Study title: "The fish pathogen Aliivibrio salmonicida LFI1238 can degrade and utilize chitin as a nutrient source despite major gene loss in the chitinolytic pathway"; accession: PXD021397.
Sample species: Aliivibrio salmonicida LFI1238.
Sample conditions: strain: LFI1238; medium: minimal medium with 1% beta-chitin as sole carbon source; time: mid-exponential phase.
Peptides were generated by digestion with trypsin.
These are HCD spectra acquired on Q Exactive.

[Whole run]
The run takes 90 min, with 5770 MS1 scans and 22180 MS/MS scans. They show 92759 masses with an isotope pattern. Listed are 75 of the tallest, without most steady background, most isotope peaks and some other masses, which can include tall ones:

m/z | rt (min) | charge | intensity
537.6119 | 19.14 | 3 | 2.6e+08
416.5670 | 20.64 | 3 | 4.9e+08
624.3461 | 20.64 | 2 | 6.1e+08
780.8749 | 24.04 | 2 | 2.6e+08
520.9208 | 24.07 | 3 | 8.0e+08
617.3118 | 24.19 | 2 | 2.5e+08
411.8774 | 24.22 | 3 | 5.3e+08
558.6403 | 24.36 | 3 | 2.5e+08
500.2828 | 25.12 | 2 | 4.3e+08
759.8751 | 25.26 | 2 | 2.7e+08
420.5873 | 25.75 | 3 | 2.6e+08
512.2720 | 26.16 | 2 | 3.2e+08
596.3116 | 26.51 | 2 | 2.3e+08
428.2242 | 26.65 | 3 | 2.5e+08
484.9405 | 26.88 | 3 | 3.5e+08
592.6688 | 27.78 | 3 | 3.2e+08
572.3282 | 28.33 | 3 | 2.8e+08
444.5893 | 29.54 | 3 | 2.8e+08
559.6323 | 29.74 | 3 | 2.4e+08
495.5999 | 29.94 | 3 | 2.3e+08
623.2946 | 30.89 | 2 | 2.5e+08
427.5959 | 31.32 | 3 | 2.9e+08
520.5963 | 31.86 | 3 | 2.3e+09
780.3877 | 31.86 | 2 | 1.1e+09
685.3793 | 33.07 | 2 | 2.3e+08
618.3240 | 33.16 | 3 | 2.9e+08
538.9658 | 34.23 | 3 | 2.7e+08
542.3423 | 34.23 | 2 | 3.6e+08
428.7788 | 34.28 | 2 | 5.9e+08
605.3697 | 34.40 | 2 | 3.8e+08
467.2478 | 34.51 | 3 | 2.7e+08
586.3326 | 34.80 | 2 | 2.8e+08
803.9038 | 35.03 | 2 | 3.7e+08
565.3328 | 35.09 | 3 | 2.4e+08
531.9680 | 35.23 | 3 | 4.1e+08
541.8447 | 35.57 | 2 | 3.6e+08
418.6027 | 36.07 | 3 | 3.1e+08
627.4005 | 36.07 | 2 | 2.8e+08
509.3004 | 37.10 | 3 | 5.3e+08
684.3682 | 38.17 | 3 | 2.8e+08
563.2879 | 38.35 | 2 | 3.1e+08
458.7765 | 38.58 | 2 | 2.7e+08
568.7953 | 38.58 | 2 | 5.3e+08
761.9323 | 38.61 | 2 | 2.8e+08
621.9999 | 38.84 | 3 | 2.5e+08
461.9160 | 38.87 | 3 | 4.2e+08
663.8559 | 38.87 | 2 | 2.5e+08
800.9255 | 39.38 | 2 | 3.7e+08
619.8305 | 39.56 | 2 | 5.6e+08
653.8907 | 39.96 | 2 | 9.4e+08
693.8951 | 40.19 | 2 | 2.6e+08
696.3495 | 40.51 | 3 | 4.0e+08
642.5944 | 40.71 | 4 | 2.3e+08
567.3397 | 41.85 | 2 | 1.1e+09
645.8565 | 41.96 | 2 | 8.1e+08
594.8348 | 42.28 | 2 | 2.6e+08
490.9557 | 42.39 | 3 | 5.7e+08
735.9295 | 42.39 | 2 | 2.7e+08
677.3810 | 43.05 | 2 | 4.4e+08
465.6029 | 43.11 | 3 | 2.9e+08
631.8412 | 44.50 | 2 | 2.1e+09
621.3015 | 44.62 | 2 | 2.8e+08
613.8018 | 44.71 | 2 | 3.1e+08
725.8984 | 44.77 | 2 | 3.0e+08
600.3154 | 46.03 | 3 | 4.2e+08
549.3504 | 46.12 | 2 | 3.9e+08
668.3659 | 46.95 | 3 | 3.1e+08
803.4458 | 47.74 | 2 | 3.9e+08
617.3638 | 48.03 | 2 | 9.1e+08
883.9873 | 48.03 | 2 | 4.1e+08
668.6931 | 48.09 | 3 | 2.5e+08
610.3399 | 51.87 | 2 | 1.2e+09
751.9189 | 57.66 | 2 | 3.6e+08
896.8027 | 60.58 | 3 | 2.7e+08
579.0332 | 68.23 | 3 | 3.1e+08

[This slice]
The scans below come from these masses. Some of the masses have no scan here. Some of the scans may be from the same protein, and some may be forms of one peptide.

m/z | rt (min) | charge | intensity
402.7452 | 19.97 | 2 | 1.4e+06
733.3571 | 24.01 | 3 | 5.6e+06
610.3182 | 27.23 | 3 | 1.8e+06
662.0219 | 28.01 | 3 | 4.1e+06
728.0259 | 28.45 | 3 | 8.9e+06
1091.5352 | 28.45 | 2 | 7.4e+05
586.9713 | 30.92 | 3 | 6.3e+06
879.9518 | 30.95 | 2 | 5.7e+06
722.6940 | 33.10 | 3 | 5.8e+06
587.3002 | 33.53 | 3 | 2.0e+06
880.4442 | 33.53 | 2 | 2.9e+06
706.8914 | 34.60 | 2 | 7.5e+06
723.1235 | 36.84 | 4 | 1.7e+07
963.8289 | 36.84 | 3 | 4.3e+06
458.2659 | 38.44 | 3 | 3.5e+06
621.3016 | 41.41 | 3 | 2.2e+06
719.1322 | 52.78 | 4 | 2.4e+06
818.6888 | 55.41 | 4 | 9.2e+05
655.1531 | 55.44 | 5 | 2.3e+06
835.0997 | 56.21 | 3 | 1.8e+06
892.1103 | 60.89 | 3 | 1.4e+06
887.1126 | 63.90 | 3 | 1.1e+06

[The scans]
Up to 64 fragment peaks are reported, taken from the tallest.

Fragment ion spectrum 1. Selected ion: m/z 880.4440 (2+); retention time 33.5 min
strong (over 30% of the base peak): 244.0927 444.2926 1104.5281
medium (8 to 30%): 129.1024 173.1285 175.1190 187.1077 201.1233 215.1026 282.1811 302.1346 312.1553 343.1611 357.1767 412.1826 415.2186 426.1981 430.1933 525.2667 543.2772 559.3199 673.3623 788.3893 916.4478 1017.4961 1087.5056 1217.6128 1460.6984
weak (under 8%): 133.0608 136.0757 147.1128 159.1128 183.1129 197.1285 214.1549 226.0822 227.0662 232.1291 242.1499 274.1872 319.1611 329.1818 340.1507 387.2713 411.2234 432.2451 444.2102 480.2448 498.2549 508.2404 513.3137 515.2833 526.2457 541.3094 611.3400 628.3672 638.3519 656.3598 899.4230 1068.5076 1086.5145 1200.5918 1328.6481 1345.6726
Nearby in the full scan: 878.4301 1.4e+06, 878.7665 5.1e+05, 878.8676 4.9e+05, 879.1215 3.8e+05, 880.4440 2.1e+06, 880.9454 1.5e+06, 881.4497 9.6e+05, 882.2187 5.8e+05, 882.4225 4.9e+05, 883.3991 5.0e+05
Peptide: LSVDQISTQDNN[+0.9840]GLVR - near certain, 99%
Labelled peaks:
internal SV-CO 159.1128
a2 173.1285
y1 175.1190
b2-H2O 183.1129
internal SV 187.1077
b2 201.1233
internal QI-CO 214.1549
internal VD 215.1026
internal QI 242.1499
internal DQ 244.0927
y2 274.1872
b3-H2O 282.1811
internal SVD 302.1346
internal QIS 329.1818
internal VDQ 343.1611
internal DQI 357.1767
y3 387.2713
b4 415.2186
internal SVDQ 430.1933
internal DQIS 444.2102
y4 444.2926
a5 515.2833
b5-H2O 525.2667
b5-NH3 526.2457
b5 543.2772
y5 559.3199
a6 628.3672
b6-H2O 638.3519
b6 656.3598
y6 673.3623
y7 788.3893
y8-NH3 899.4230
y8 916.4478
y9 1017.4961
y10-H2O 1086.5145
y10 1104.5281
y11-NH3 1200.5918
y11 1217.6128
y12-NH3 1328.6481
y12 1345.6726
y13 1460.6984

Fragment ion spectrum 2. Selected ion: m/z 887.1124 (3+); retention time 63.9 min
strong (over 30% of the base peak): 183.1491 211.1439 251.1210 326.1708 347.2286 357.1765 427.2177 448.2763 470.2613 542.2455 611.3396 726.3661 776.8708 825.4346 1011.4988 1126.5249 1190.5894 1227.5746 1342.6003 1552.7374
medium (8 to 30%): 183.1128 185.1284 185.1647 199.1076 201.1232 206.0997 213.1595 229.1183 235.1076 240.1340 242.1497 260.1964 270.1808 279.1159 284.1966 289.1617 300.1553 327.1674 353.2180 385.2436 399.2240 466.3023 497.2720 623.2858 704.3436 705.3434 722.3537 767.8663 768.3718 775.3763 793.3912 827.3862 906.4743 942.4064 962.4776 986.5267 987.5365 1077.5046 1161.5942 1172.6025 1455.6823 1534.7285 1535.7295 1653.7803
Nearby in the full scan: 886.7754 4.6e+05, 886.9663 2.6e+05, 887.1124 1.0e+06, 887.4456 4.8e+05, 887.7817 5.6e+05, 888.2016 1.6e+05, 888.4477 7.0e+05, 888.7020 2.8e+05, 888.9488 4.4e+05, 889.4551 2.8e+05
Peptide: MFSGSIVALVTPLDTDGEVDYTSLK at M+1 - near certain, 99%
Labelled peaks:
internal SI-H2O 183.1128
internal PL-CO 183.1491
internal AL 185.1284
internal IV-CO 185.1647
internal TP 199.1076
internal SI 201.1232
internal PL 211.1439
internal IV 213.1595
internal LD 229.1183
internal FS 235.1076
a2 251.1210
y2 260.1964
b2 279.1159
internal IVA 284.1966
internal PLD 326.1708
y3 347.2286
internal ALVT 385.2436
internal TPLD 427.2177
y4 448.2763
internal PLDTD 542.2455
y5 611.3396
b6 623.2858
b7-H2O 704.3436
b7-H2O isotope 705.3434
b7 722.3537
y6 726.3661
y14-H2O 2+ 767.8663
y14-H2O 2+ isotope 768.3718
b8-H2O 775.3763
y14 2+ 776.8708
b8 793.3912
y7 825.4346
b9 906.4743
b10-H2O 987.5365
y9 1011.4988
y10 1126.5249
y11 1227.5746
y12 1342.6003
y13 1455.6823
y14-H2O 1534.7285
y14-H2O isotope 1535.7295
y14 1552.7374
y15 1653.7803

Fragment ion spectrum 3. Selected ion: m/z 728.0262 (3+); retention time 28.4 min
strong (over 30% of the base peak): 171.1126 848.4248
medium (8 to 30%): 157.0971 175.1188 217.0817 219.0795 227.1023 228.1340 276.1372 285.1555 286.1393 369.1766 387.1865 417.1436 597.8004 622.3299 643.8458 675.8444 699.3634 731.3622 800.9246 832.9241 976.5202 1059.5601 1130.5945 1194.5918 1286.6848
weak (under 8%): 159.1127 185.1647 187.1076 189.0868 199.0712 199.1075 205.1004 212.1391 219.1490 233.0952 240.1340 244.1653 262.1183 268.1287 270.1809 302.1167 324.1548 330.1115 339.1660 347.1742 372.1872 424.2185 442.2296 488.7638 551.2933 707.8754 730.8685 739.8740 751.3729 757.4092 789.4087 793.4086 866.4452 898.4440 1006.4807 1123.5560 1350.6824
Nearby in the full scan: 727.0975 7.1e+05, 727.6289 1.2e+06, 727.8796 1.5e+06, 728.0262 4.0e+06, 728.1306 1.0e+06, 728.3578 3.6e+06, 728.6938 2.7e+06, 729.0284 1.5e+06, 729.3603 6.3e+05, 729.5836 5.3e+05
Peptide: GLDTMSVQGVAM[+15.9949]KPEATQFR - near certain, 99%
Labelled peaks:
internal GV 157.0971
internal SV-CO 159.1127
b2 171.1126
y1 175.1188
internal SV 187.1076
internal DT-CO 189.0868
internal DT-H2O 199.0712
internal PE-CO 199.1075
internal TM-CO 205.1004
internal DT 217.0817
internal MS 219.0795
internal PE 227.1023
internal VQ 228.1340
internal TM 233.0952
b3-H2O 268.1287
internal M[+15.9949]K 276.1372
internal VQG 285.1555
b3 286.1393
internal AM[+15.9949]K 347.1742
b4-H2O 369.1766
internal SVQG 372.1872
b4 387.1865
y8 2+ 488.7638
y4 551.2933
y10 2+ 597.8004
y5 622.3299
y12-CH4SO 2+ 643.8458
y12 2+ 675.8444
y13-CH4SO 2+ 707.8754
y13-H2O 2+ 730.8685
y13-NH3 2+ 731.3622
y13 2+ 739.8740
y6 751.3729
y14-CH4SO 2+ 757.4092
y14 2+ 789.4087
y15-CH4SO 2+ 800.9246
y15 2+ 832.9241
y7 848.4248
y16-CH4SO 2+ 866.4452
y16 2+ 898.4440
y8 976.5202
y18 2+ 1006.4807
y9-CH4SO 1059.5601
y9 1123.5560
y10-CH4SO 1130.5945
y10 1194.5918
y12-CH4SO 1286.6848
y12 1350.6824

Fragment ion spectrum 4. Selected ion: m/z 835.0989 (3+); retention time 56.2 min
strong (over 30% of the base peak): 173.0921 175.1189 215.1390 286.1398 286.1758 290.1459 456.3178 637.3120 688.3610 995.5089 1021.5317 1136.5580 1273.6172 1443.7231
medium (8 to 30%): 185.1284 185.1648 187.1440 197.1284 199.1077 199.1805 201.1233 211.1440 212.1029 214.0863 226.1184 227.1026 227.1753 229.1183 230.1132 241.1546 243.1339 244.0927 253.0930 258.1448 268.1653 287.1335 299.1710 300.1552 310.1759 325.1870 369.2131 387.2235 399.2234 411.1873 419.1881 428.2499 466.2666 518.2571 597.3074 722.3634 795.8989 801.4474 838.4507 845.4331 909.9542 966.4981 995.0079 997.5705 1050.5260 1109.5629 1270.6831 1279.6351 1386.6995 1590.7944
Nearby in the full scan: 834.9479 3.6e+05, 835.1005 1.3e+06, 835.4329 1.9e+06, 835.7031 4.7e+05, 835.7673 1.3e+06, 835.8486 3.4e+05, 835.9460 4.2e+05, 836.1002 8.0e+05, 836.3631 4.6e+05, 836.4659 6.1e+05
Peptide: TALTQGLEVFGIHDGYLGLVEDR - near certain, 99%
Labelled peaks:
b2 173.0921
y1 175.1189
internal AL 185.1284
internal LT-CO 187.1440
internal LT-H2O 197.1284
internal EV-CO 201.1233
internal TQ-H2O 212.1029
internal LT 215.1390
internal EV 229.1183
internal TQ 230.1132
internal LE 243.1339
internal HD 253.0930
b3-H2O 268.1653
b3 286.1758
internal TQG 287.1335
y2 290.1459
internal QGL 299.1710
internal GLE 300.1552
b4-H2O 369.2131
b4 387.2235
internal GLEV 399.2234
y3 419.1881
y4 518.2571
y11 2+ 637.3120
y6 688.3610
y13 2+ 722.3634
y14 2+ 795.8989
y7 801.4474
y15 2+ 845.4331
y16 2+ 909.9542
y17 2+ 966.4981
y18 2+ 995.0079
y18 2+ isotope 995.5089
y9 1021.5317
y19-NH3 2+ 1050.5260
y20 2+ 1109.5629
y10 1136.5580
y11 1273.6172
y12 1386.6995
y13 1443.7231
y14 1590.7944

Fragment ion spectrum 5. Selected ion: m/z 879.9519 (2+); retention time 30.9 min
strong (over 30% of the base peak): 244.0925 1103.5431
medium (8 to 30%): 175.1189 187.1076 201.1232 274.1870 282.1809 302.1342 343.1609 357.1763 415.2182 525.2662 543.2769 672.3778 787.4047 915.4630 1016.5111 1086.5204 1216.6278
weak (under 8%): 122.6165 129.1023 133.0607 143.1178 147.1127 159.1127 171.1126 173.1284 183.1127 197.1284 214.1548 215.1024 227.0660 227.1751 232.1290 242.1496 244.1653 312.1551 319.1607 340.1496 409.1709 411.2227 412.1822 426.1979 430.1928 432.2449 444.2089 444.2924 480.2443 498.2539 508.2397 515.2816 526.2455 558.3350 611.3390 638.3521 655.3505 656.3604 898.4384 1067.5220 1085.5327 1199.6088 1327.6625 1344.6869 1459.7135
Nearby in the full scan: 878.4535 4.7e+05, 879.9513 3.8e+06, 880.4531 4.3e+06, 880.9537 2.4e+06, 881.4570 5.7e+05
Compared with scan 1, the neutral mass is about 0.98 Da lighter. Recurring here: that scan's b2, b4, b5, b6, y1, y2 and y4. Shifted by that mass: scan 1's y5 to 558.3350, y6 to 672.3778, y7 to 787.4047, y8 to 915.4630, y9 to 1016.5111.
Peptide: LSVDQISTQDNNGLVR - near certain, 99%
Labelled peaks:
internal GL-CO 143.1178
internal SV-CO 159.1127
internal GL 171.1126
a2 173.1284
y1 175.1189
b2-H2O 183.1127
internal SV 187.1076
b2 201.1232
internal QI-CO 214.1548
internal VD 215.1024
internal QI 242.1496
internal DQ 244.0925
y2 274.1870
b3-H2O 282.1809
internal SVD 302.1342
internal VDQ 343.1609
internal DQI 357.1763
b4 415.2182
internal SVDQ 430.1928
internal DQIS 444.2089
y4 444.2924
a5 515.2816
b5-H2O 525.2662
b5-NH3 526.2455
b5 543.2769
y5 558.3350
b6-H2O 638.3521
y6-NH3 655.3505
b6 656.3604
y6 672.3778
y7 787.4047
y8-NH3 898.4384
y8 915.4630
y9 1016.5111
y10-H2O 1085.5327
y10-NH3 1086.5204
y10 1103.5431
y11-NH3 1199.6088
y11 1216.6278
y12-NH3 1327.6625
y12 1344.6869
y13 1459.7135

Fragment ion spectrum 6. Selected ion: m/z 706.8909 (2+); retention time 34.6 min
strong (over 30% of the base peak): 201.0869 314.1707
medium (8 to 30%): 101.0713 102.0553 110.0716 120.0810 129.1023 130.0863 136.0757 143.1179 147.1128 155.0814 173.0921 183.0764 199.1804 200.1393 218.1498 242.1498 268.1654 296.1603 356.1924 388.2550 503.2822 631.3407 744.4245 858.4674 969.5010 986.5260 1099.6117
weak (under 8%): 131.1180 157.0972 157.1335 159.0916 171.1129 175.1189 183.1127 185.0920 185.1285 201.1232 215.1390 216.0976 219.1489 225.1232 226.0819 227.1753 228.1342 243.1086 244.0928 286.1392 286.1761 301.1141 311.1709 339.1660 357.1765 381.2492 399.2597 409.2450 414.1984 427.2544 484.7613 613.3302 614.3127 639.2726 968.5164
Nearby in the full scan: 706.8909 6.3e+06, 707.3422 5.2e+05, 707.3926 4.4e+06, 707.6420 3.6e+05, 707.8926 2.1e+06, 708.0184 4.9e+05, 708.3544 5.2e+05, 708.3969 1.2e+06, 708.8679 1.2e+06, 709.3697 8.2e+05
Peptide: EALIQNIQDGIAK - near certain, 99%
Labelled peaks:
immonium Q 101.0713
a1 102.0553
y1-H2O 129.1023
y1-NH3 130.0863
internal GI-CO 143.1179
y1 147.1128
internal AL-CO 157.1335
internal GI 171.1129
a2 173.0921
b2-H2O 183.0764
internal AL 185.1285
internal LI-CO 199.1804
y2-H2O 200.1393
b2 201.0869
y2-NH3 201.1232
internal QD-CO 216.0976
y2 218.1498
internal LI 227.1753
internal NI 228.1342
internal IQ 242.1498
internal QN 243.1086
internal QD 244.0928
internal DGI 286.1392
a3 286.1761
b3-H2O 296.1603
internal QDG 301.1141
b3 314.1707
internal IQN 356.1924
internal IQD 357.1765
y4 388.2550
a4 399.2597
b4-H2O 409.2450
internal IQDG 414.1984
b4 427.2544
y9-H2O 2+ 484.7613
y5 503.2822
y6-H2O 613.3302
y6-NH3 614.3127
y6 631.3407
y7 744.4245
y8 858.4674
y9-H2O 968.5164
y9-NH3 969.5010
y9 986.5260
y10 1099.6117

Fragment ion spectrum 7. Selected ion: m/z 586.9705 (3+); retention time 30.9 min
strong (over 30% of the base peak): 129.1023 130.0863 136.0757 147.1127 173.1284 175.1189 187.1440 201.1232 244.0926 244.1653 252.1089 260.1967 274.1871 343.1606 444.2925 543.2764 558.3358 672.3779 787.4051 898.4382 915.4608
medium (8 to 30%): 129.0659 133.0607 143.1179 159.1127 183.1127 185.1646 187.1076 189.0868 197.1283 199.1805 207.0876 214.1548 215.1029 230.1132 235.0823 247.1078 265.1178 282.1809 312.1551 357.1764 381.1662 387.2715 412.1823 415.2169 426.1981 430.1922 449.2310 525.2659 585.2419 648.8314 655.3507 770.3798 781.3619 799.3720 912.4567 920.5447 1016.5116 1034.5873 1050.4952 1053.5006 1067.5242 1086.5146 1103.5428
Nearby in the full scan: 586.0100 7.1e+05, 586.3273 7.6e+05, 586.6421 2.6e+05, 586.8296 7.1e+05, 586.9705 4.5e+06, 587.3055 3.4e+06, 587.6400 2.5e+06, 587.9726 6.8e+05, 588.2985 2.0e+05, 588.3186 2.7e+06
Same neutral mass as scan 5, in a different charge state and at about the same time. Shared peaks include scan 5's y2, y4, y5, y6, y7, y8, y9 and y10.
Peptide: LSVDQISTQDNNGLVR - near certain, 99%
Labelled peaks:
internal SV-CO 159.1127
a2 173.1284
y1 175.1189
b2-H2O 183.1127
internal SV 187.1076
internal ST 189.0868
b2 201.1232
internal VD 215.1029
internal TQ 230.1132
internal DQ 244.0926
y2 274.1871
b3-H2O 282.1809
internal VDQ 343.1606
internal DQI 357.1764
y3 387.2715
b4 415.2169
internal SVDQ 430.1922
y4 444.2925
y8-H2O 2+ 449.2310
b5-H2O 525.2659
b5 543.2764
y5 558.3358
y6-NH3 655.3507
y6 672.3779
y7-NH3 770.3798
y7 787.4051
y8-NH3 898.4382
y8 915.4608
y9 1016.5116
y10-NH3 1086.5146
y10 1103.5428
Looks chimeric with: HNFADLTLIK (2+, m/z 586.33): y1 147.1127, b2 252.1089, y2 260.1967, b5 585.2419, b7 799.3720, b8 912.4567, y8 920.5447, y9 1034.5873

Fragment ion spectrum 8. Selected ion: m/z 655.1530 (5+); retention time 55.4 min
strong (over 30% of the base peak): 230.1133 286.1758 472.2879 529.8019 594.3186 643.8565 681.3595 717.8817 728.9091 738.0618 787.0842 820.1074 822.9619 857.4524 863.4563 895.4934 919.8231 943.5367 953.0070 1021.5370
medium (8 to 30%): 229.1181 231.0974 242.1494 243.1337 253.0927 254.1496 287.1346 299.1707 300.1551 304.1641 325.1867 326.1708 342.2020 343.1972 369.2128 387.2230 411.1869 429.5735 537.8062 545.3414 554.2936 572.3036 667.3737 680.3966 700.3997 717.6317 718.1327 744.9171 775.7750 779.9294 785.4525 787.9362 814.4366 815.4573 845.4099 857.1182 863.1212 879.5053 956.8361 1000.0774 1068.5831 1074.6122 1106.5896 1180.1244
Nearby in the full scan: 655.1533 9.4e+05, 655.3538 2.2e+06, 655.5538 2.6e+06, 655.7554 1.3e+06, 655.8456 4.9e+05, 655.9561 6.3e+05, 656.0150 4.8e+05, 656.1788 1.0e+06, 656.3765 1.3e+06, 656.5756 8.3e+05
Compared with scan 4, this peptide measures about 768.45 Da heavier. Recurring here: scan 4's b3 and b4. Shifted by that mass, divided by the ion's charge: that scan's y11 2+ to 1021.5370 (y17 2+ here), y13 2+ to 1106.5896 (y19 2+ here), y14 2+ to 1180.1244 (y20 2+ here).
Peptide: TALTQGLEVFGIHDGYLGLVEDRIEKLER - near certain, 99%
Labelled peaks:
internal EV 229.1181
internal TQ 230.1133
internal LE 243.1337
internal HD 253.0927
b3 286.1758
y2-NH3 287.1346
internal QGL 299.1707
internal GLE 300.1551
y2 304.1641
internal LTQ-H2O 325.1867
internal LEV 342.2020
internal LTQ 343.1972
b4-H2O 369.2128
b4 387.2230
y10 3+ 429.5735
y7 2+ 472.2879
y8 2+ 529.8019
y4 545.3414
b6-H2O 554.2936
b6 572.3036
y9 2+ 594.3186
y10 2+ 643.8565
b7-H2O 667.3737
y17 3+ 681.3595
y11 2+ 700.3997
y12 2+ 728.9091
y19 3+ 738.0618
y13 2+ 785.4525
y20 3+ 787.0842
b8 814.4366
y21 3+ 820.1074
y22 3+ 863.1212
y22 3+ isotope 863.4563
y15 2+ 895.4934
y24 3+ 919.8231
y16 2+ 953.0070
y17 2+ 1021.5370
y19 2+ 1106.5896
y20 2+ 1180.1244

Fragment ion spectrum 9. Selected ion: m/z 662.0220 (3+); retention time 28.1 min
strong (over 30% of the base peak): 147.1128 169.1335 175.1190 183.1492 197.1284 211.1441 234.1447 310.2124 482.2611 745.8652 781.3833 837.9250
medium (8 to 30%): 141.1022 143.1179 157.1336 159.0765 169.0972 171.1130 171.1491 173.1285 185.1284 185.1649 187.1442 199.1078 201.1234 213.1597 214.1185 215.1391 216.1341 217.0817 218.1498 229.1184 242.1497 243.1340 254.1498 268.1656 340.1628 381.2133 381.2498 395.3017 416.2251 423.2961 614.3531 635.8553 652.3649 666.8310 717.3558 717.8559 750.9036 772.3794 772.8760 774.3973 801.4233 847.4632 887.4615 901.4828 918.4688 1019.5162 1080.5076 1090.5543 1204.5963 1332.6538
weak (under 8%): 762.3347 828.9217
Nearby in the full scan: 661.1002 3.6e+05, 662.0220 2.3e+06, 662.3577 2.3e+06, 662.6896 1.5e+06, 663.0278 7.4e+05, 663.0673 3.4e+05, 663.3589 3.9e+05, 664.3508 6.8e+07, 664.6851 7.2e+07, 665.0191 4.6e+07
Peptide: IPVIAGTGANATHEAVTFSK - near certain, 99%
Labelled peaks:
internal AV-CO 143.1179
y1 147.1128
internal IA-CO 157.1336
internal GT 159.0765
internal PV-CO 169.1335
internal AV 171.1130
internal VT-CO 173.1285
a2 183.1492
internal IA 185.1284
internal VI-CO 185.1649
internal PV 197.1284
internal VT 201.1234
b2 211.1441
internal VI 213.1597
y2-H2O 216.1341
y2 234.1447
internal IAG 242.1497
b3 310.2124
y3 381.2133
internal PVIA 381.2498
a4 395.3017
b4 423.2961
y4 482.2611
y6 652.3649
y13 2+ 666.8310
y14 2+ 717.3558
y14 2+ isotope 717.8559
y15 2+ 745.8652
y16-H2O 2+ 772.3794
y16-NH3 2+ 772.8760
y16 2+ 781.3833
y17-H2O 2+ 828.9217
y17 2+ 837.9250
y18 2+ 887.4615
y8 918.4688
y9 1019.5162
y10 1090.5543
y11 1204.5963
y13 1332.6538

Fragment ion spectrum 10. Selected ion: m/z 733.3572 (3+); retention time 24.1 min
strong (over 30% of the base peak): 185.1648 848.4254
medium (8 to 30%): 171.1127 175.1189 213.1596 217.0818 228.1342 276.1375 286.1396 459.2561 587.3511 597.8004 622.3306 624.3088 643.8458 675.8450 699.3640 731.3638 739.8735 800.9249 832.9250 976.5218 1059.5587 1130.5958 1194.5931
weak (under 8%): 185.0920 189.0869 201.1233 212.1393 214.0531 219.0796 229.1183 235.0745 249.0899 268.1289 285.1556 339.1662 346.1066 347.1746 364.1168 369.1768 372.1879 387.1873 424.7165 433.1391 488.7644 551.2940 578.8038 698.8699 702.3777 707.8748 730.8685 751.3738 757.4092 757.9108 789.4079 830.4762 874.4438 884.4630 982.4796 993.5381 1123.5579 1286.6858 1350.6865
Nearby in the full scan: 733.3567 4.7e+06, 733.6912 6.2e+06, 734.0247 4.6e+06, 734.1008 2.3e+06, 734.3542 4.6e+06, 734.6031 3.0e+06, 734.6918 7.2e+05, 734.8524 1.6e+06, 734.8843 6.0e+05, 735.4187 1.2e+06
Relative to scan 3, this peptide measures about 15.99 Da heavier. The peaks in common include that scan's y9, y10, y10 2+, y12, y12 2+, y13 2+, y14 2+ and y15 2+.
Peptide: GLDTM[+15.9949]SVQGVAM[+15.9949]KPEATQFR - near certain, 99%
Labelled peaks:
b2 171.1127
y1 175.1189
internal DT-CO 189.0869
internal LD-CO 201.1233
internal DT 217.0818
internal AM[+15.9949] 219.0796
internal VQ 228.1342
internal LD 229.1183
internal M[+15.9949]S 235.0745
internal TM[+15.9949] 249.0899
b3-H2O 268.1289
internal M[+15.9949]K 276.1375
internal VQG 285.1556
b3 286.1396
internal DTM[+15.9949]-H2O 346.1066
internal AM[+15.9949]K 347.1746
internal DTM[+15.9949] 364.1168
b4-H2O 369.1768
internal SVQG 372.1879
b4 387.1873
y7 2+ 424.7165
y8 2+ 488.7644
y4 551.2940
y10 2+ 597.8004
y5 622.3306
y12-CH4SO 2+ 643.8458
y12 2+ 675.8450
y13-CH4SO 2+ 707.8748
y13-H2O 2+ 730.8685
y13-NH3 2+ 731.3638
y13 2+ 739.8735
y6 751.3738
y14-CH4SO 2+ 757.4092
y14-CH4SO 2+ isotope 757.9108
y14 2+ 789.4079
y15-CH4SO 2+ 800.9249
y15 2+ 832.9250
y7 848.4254
y8 976.5218
y9-CH4SO 1059.5587
y9 1123.5579
y10-CH4SO 1130.5958
y10 1194.5931
y12-CH4SO 1286.6858
y12 1350.6865
Looks chimeric with: IVETTDIHTNLM[+15.9949]DYDYYKDKPSQK (4+, m/z 734.10): b2 213.1596, y4 459.2561, y5 587.3511, y6 702.3777, y7 830.4762, y8 993.5381

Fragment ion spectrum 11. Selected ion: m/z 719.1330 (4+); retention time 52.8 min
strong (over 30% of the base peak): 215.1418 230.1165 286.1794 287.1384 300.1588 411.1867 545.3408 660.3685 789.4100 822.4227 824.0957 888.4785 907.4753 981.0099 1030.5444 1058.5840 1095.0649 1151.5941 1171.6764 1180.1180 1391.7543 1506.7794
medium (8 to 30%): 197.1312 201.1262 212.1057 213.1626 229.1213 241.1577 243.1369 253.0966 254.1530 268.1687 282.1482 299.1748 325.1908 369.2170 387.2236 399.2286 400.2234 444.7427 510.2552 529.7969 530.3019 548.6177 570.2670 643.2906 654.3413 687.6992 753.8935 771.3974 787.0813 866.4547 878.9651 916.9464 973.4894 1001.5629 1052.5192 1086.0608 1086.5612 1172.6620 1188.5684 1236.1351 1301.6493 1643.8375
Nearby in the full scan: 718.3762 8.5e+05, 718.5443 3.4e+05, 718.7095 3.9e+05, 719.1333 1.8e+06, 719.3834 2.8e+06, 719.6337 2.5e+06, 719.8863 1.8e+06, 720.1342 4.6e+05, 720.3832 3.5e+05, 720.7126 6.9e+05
Compared with scan 4, this peptide measures about 370.23 Da heavier. Shared peaks include that scan's b3 and b4. Moved by the same mass: scan 4's y1 to 545.3408 (y4 here), y2 to 660.3685 (y5 here), y3 to 789.4100 (y6 here), y4 to 888.4785 (y7 here), y6 to 1058.5840 (y9 here).
Peptide: TALTQGLEVFGIHDGYLGLVEDRIEK - near certain, 99%
Labelled peaks:
b3-H2O 268.1687
b3 286.1794
b4-H2O 369.2170
b4 387.2236
y7 2+ 444.7427
y9 2+ 529.7969
y9 2+ isotope 530.3019
y4 545.3408
y14 3+ 548.6177
y17 3+ 654.3413
y5 660.3685
y13 2+ 753.8935
y6-H2O 771.3974
y21 3+ 787.0813
y6 789.4100
y14 2+ 822.4227
y15 2+ 878.9651
y7 888.4785
y16 2+ 907.4753
y17 2+ 981.0099
y8 1001.5629
y18 2+ 1030.5444
y9 1058.5840
y19-H2O 2+ 1086.0608
y19-NH3 2+ 1086.5612
y19 2+ 1095.0649
y10 1171.6764
y21 2+ 1180.1180
y12 1391.7543
y13 1506.7794
y14 1643.8375

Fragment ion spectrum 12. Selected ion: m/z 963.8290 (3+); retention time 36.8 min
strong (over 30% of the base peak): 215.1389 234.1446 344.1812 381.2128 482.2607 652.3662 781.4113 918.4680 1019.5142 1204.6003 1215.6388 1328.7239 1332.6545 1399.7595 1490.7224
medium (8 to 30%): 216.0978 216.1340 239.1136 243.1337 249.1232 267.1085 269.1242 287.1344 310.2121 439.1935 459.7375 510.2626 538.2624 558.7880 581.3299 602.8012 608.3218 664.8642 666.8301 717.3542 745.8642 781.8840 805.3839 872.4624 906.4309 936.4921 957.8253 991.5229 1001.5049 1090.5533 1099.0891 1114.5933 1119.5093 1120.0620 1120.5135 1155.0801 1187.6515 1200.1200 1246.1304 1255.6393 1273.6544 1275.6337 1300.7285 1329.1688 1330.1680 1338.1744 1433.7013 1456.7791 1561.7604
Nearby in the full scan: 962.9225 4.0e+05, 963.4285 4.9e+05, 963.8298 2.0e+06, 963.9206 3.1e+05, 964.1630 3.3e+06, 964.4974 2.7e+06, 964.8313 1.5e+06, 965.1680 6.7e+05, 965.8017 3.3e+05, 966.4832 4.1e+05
Against scan 9, this peptide measures about 905.42 Da heavier. Shared peaks include that scan's y6, y8, y10, y11, y13, y13 2+, y14 2+ and y15 2+. Moved by the same mass: that scan's b3 to 1215.6388 (b11 here), b4 to 1328.7239 (b12 here).
Peptide: TLEFSDGRIPVIAGTGANATHEAVTFSK - near certain, 99%
Labelled peaks:
b2 215.1389
internal GTG 216.0978
y2-H2O 216.1340
y2 234.1446
internal TH 239.1136
internal LE 243.1337
internal TF 249.1232
internal HE 267.1085
internal NAT-H2O 269.1242
internal NAT 287.1344
internal IPV 310.2121
b3 344.1812
y3 381.2128
internal ATHE 439.1935
y8 2+ 459.7375
y4 482.2607
b9 2+ 510.2626
b10 2+ 558.7880
y5 581.3299
y11 2+ 602.8012
b11 2+ 608.3218
y6 652.3662
b12 2+ 664.8642
y13 2+ 666.8301
y14 2+ 717.3542
y15 2+ 745.8642
y7 781.4113
b8 906.4309
y8 918.4680
prec-H2O 3+ 957.8253
a9 991.5229
b9-H2O 1001.5049
b9 1019.5142
y10 1090.5533
y22 2+ 1099.0891
b23 2+ 1155.0801
y24 2+ 1200.1200
y11 1204.6003
b11 1215.6388
b25-H2O 2+ 1246.1304
y25 2+ 1273.6544
y12 1275.6337
a12 1300.7285
b12 1328.7239
y26-H2O 2+ 1329.1688
y13 1332.6545
y26 2+ 1338.1744
b13 1399.7595
y14 1433.7013
b14 1456.7791
y15 1490.7224
y16 1561.7604

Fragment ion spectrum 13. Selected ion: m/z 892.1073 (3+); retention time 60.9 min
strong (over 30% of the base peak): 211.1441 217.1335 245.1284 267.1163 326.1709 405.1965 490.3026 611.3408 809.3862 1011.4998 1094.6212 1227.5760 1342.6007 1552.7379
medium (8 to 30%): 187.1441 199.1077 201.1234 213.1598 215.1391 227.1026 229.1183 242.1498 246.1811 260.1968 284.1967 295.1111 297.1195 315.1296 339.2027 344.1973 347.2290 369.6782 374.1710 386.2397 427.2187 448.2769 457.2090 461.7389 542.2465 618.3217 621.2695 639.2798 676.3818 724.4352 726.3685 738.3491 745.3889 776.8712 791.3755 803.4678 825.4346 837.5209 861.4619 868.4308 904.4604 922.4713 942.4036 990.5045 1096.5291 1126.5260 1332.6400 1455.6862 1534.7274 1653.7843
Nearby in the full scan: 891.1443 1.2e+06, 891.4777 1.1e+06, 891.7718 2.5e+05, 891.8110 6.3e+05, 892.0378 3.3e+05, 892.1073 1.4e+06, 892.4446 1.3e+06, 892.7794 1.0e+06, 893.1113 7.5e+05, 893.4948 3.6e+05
Peptide: M[+15.9949]FSGSIVALVTPLDTDGEVDYTSLK - near certain, 99%
Labelled peaks:
internal TP 199.1077
internal SI 201.1234
internal PL 211.1441
internal IV 213.1598
internal LD 229.1183
y2 260.1968
a2 267.1163
internal IVA 284.1967
b2 295.1111
internal PLD 326.1709
y3 347.2290
internal TPLD 427.2187
y4 448.2769
internal PLDTD 542.2465
y5 611.3408
b6-H2O 621.2695
b6 639.2798
y6 726.3685
b7 738.3491
b8-CH4SO 745.3889
y14 2+ 776.8712
b8-H2O 791.3755
b8 809.3862
y7 825.4346
b9-H2O 904.4604
b9 922.4713
y9 1011.4998
y10 1126.5260
y11 1227.5760
y12 1342.6007
y13 1455.6862
y14-H2O 1534.7274
y14 1552.7379
y15 1653.7843

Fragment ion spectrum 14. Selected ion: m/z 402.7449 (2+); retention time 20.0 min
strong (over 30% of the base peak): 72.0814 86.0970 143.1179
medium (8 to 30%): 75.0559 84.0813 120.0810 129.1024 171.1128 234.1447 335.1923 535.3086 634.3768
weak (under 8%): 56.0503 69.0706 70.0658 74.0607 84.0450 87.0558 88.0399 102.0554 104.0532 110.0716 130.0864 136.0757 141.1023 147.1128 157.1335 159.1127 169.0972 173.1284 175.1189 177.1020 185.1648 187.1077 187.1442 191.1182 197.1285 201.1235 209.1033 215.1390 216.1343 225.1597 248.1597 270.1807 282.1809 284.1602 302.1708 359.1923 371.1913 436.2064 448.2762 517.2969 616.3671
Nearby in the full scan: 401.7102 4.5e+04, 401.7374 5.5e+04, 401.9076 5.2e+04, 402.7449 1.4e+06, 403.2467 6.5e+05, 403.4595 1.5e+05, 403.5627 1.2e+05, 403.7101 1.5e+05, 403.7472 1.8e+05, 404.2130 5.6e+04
Peptide: GIVSLTSK - near certain, 99%
Labelled peaks:
immonium V 72.0814
immonium T 74.0607
immonium K-NH3 84.0813
immonium L/I 86.0970
y1-H2O 129.1024
y1-NH3 130.0864
a2 143.1179
y1 147.1128
internal VS-CO 159.1127
internal VS-H2O 169.0972
b2 171.1128
internal SL-CO 173.1284
internal VS 187.1077
internal LT-CO 187.1442
internal LT-H2O 197.1285
internal SL 201.1235
internal LT 215.1390
y2-H2O 216.1343
y2 234.1447
b3 270.1807
internal SLT-H2O 284.1602
internal SLT 302.1708
y3 335.1923
y4 448.2762
y5-H2O 517.2969
y5 535.3086
y6-H2O 616.3671
y6 634.3768

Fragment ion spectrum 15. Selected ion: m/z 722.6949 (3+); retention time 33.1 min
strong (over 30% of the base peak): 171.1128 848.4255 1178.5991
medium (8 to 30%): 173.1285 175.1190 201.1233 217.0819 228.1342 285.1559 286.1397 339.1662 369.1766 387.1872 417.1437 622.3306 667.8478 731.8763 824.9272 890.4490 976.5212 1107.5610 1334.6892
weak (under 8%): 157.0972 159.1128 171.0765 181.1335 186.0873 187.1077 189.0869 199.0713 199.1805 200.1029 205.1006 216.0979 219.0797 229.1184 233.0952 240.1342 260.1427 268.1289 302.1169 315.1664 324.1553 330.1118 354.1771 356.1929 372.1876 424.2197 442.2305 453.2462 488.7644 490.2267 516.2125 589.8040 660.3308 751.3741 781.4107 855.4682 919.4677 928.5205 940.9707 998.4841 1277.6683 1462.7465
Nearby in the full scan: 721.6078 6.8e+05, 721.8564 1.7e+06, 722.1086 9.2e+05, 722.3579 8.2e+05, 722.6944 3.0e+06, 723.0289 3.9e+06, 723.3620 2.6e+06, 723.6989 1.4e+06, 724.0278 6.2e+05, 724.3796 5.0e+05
Relative to scan 3, the neutral mass is about 15.99 Da lighter. Recurring here: that scan's b3, b4, y1, y5, y6, y7, y8 and y8 2+. Moved by the same mass, divided by the ion's charge: scan 3's y9 to 1107.5610, y10 to 1178.5991, y10 2+ to 589.8040, y12 to 1334.6892, y12 2+ to 667.8478.
Peptide: GLDTMSVQGVAMKPEATQFR - near certain, 99%
Labelled peaks:
internal GV 157.0972
internal SV-CO 159.1128
b2 171.1128
y1 175.1190
internal QG 186.0873
internal SV 187.1077
internal DT-CO 189.0869
internal DT-H2O 199.0713
internal LD-CO 201.1233
internal TM-CO 205.1006
internal DT 217.0819
internal MS 219.0797
internal VQ 228.1342
internal LD 229.1184
internal TM 233.0952
internal MK 260.1427
b3-H2O 268.1289
internal VQG 285.1559
b3 286.1397
internal SVQ 315.1664
internal QGVA 356.1929
b4-H2O 369.1766
internal SVQG 372.1876
b4 387.1872
y8 2+ 488.7644
y10 2+ 589.8040
y5 622.3306
y12 2+ 667.8478
y13 2+ 731.8763
y6 751.3741
y14 2+ 781.4107
y15 2+ 824.9272
y7 848.4255
y16 2+ 890.4490
y17 2+ 940.9707
y8 976.5212
y18 2+ 998.4841
y9 1107.5610
y10 1178.5991
y11 1277.6683
y12 1334.6892
y13 1462.7465

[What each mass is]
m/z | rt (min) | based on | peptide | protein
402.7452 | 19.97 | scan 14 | GIVSLTSK | Lipoprotein (B6EK32)
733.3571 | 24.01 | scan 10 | GLDTM[+15.9949]SVQGVAM[+15.9949]KPEATQFR | Lipoprotein (B6EK32)
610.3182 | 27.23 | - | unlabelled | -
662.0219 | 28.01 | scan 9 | IPVIAGTGANATHEAVTFSK | dapA
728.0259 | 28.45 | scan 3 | GLDTMSVQGVAM[+15.9949]KPEATQFR | Lipoprotein (B6EK32)
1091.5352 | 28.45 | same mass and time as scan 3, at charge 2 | GLDTMSVQGVAM[+15.9949]KPEATQFR | Lipoprotein (B6EK32)
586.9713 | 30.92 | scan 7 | LSVDQISTQDNNGLVR | Lipoprotein (B6EK32)
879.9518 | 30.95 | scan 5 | LSVDQISTQDNNGLVR | Lipoprotein (B6EK32)
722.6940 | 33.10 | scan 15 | GLDTMSVQGVAMKPEATQFR | Lipoprotein (B6EK32)
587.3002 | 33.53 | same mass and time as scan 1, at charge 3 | LSVDQISTQDNN[+0.9840]GLVR | Lipoprotein (B6EK32)
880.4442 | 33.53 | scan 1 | LSVDQISTQDNN[+0.9840]GLVR | Lipoprotein (B6EK32)
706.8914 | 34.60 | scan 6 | EALIQNIQDGIAK | pfkA
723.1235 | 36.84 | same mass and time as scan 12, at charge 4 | TLEFSDGRIPVIAGTGANATHEAVTFSK | dapA
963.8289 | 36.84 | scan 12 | TLEFSDGRIPVIAGTGANATHEAVTFSK | dapA
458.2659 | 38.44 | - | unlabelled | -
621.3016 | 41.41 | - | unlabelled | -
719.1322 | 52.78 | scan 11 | TALTQGLEVFGIHDGYLGLVEDRIEK | pfkA
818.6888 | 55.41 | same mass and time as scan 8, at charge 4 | TALTQGLEVFGIHDGYLGLVEDRIEKLER | pfkA
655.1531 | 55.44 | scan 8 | TALTQGLEVFGIHDGYLGLVEDRIEKLER | pfkA
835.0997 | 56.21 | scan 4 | TALTQGLEVFGIHDGYLGLVEDR | pfkA
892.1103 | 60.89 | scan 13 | M[+15.9949]FSGSIVALVTPLDTDGEVDYTSLK | dapA
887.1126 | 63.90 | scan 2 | MFSGSIVALVTPLDTDGEVDYTSLK at M+1 | dapA

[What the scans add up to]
- Scans 1, 3, 5, 7, 10, 14 and 15: 3 peptides of Lipoprotein (VSAL_I1297, B6EK32). These scans cover residues 45-68 and 103-122 of its 129 residues.
- Scans 2, 9, 12 and 13: 3 peptides of 4-hydroxy-tetrahydrodipicolinate synthase (dapA, B6EJT2). These scans cover residues 1-25 and 63-90 of its 293 residues.
- Scans 4, 6, 8 and 11: 4 peptides of ATP-dependent 6-phosphofructokinase (pfkA, B6EMS4). These scans cover residues 27-55 and 200-212 of its 320 residues.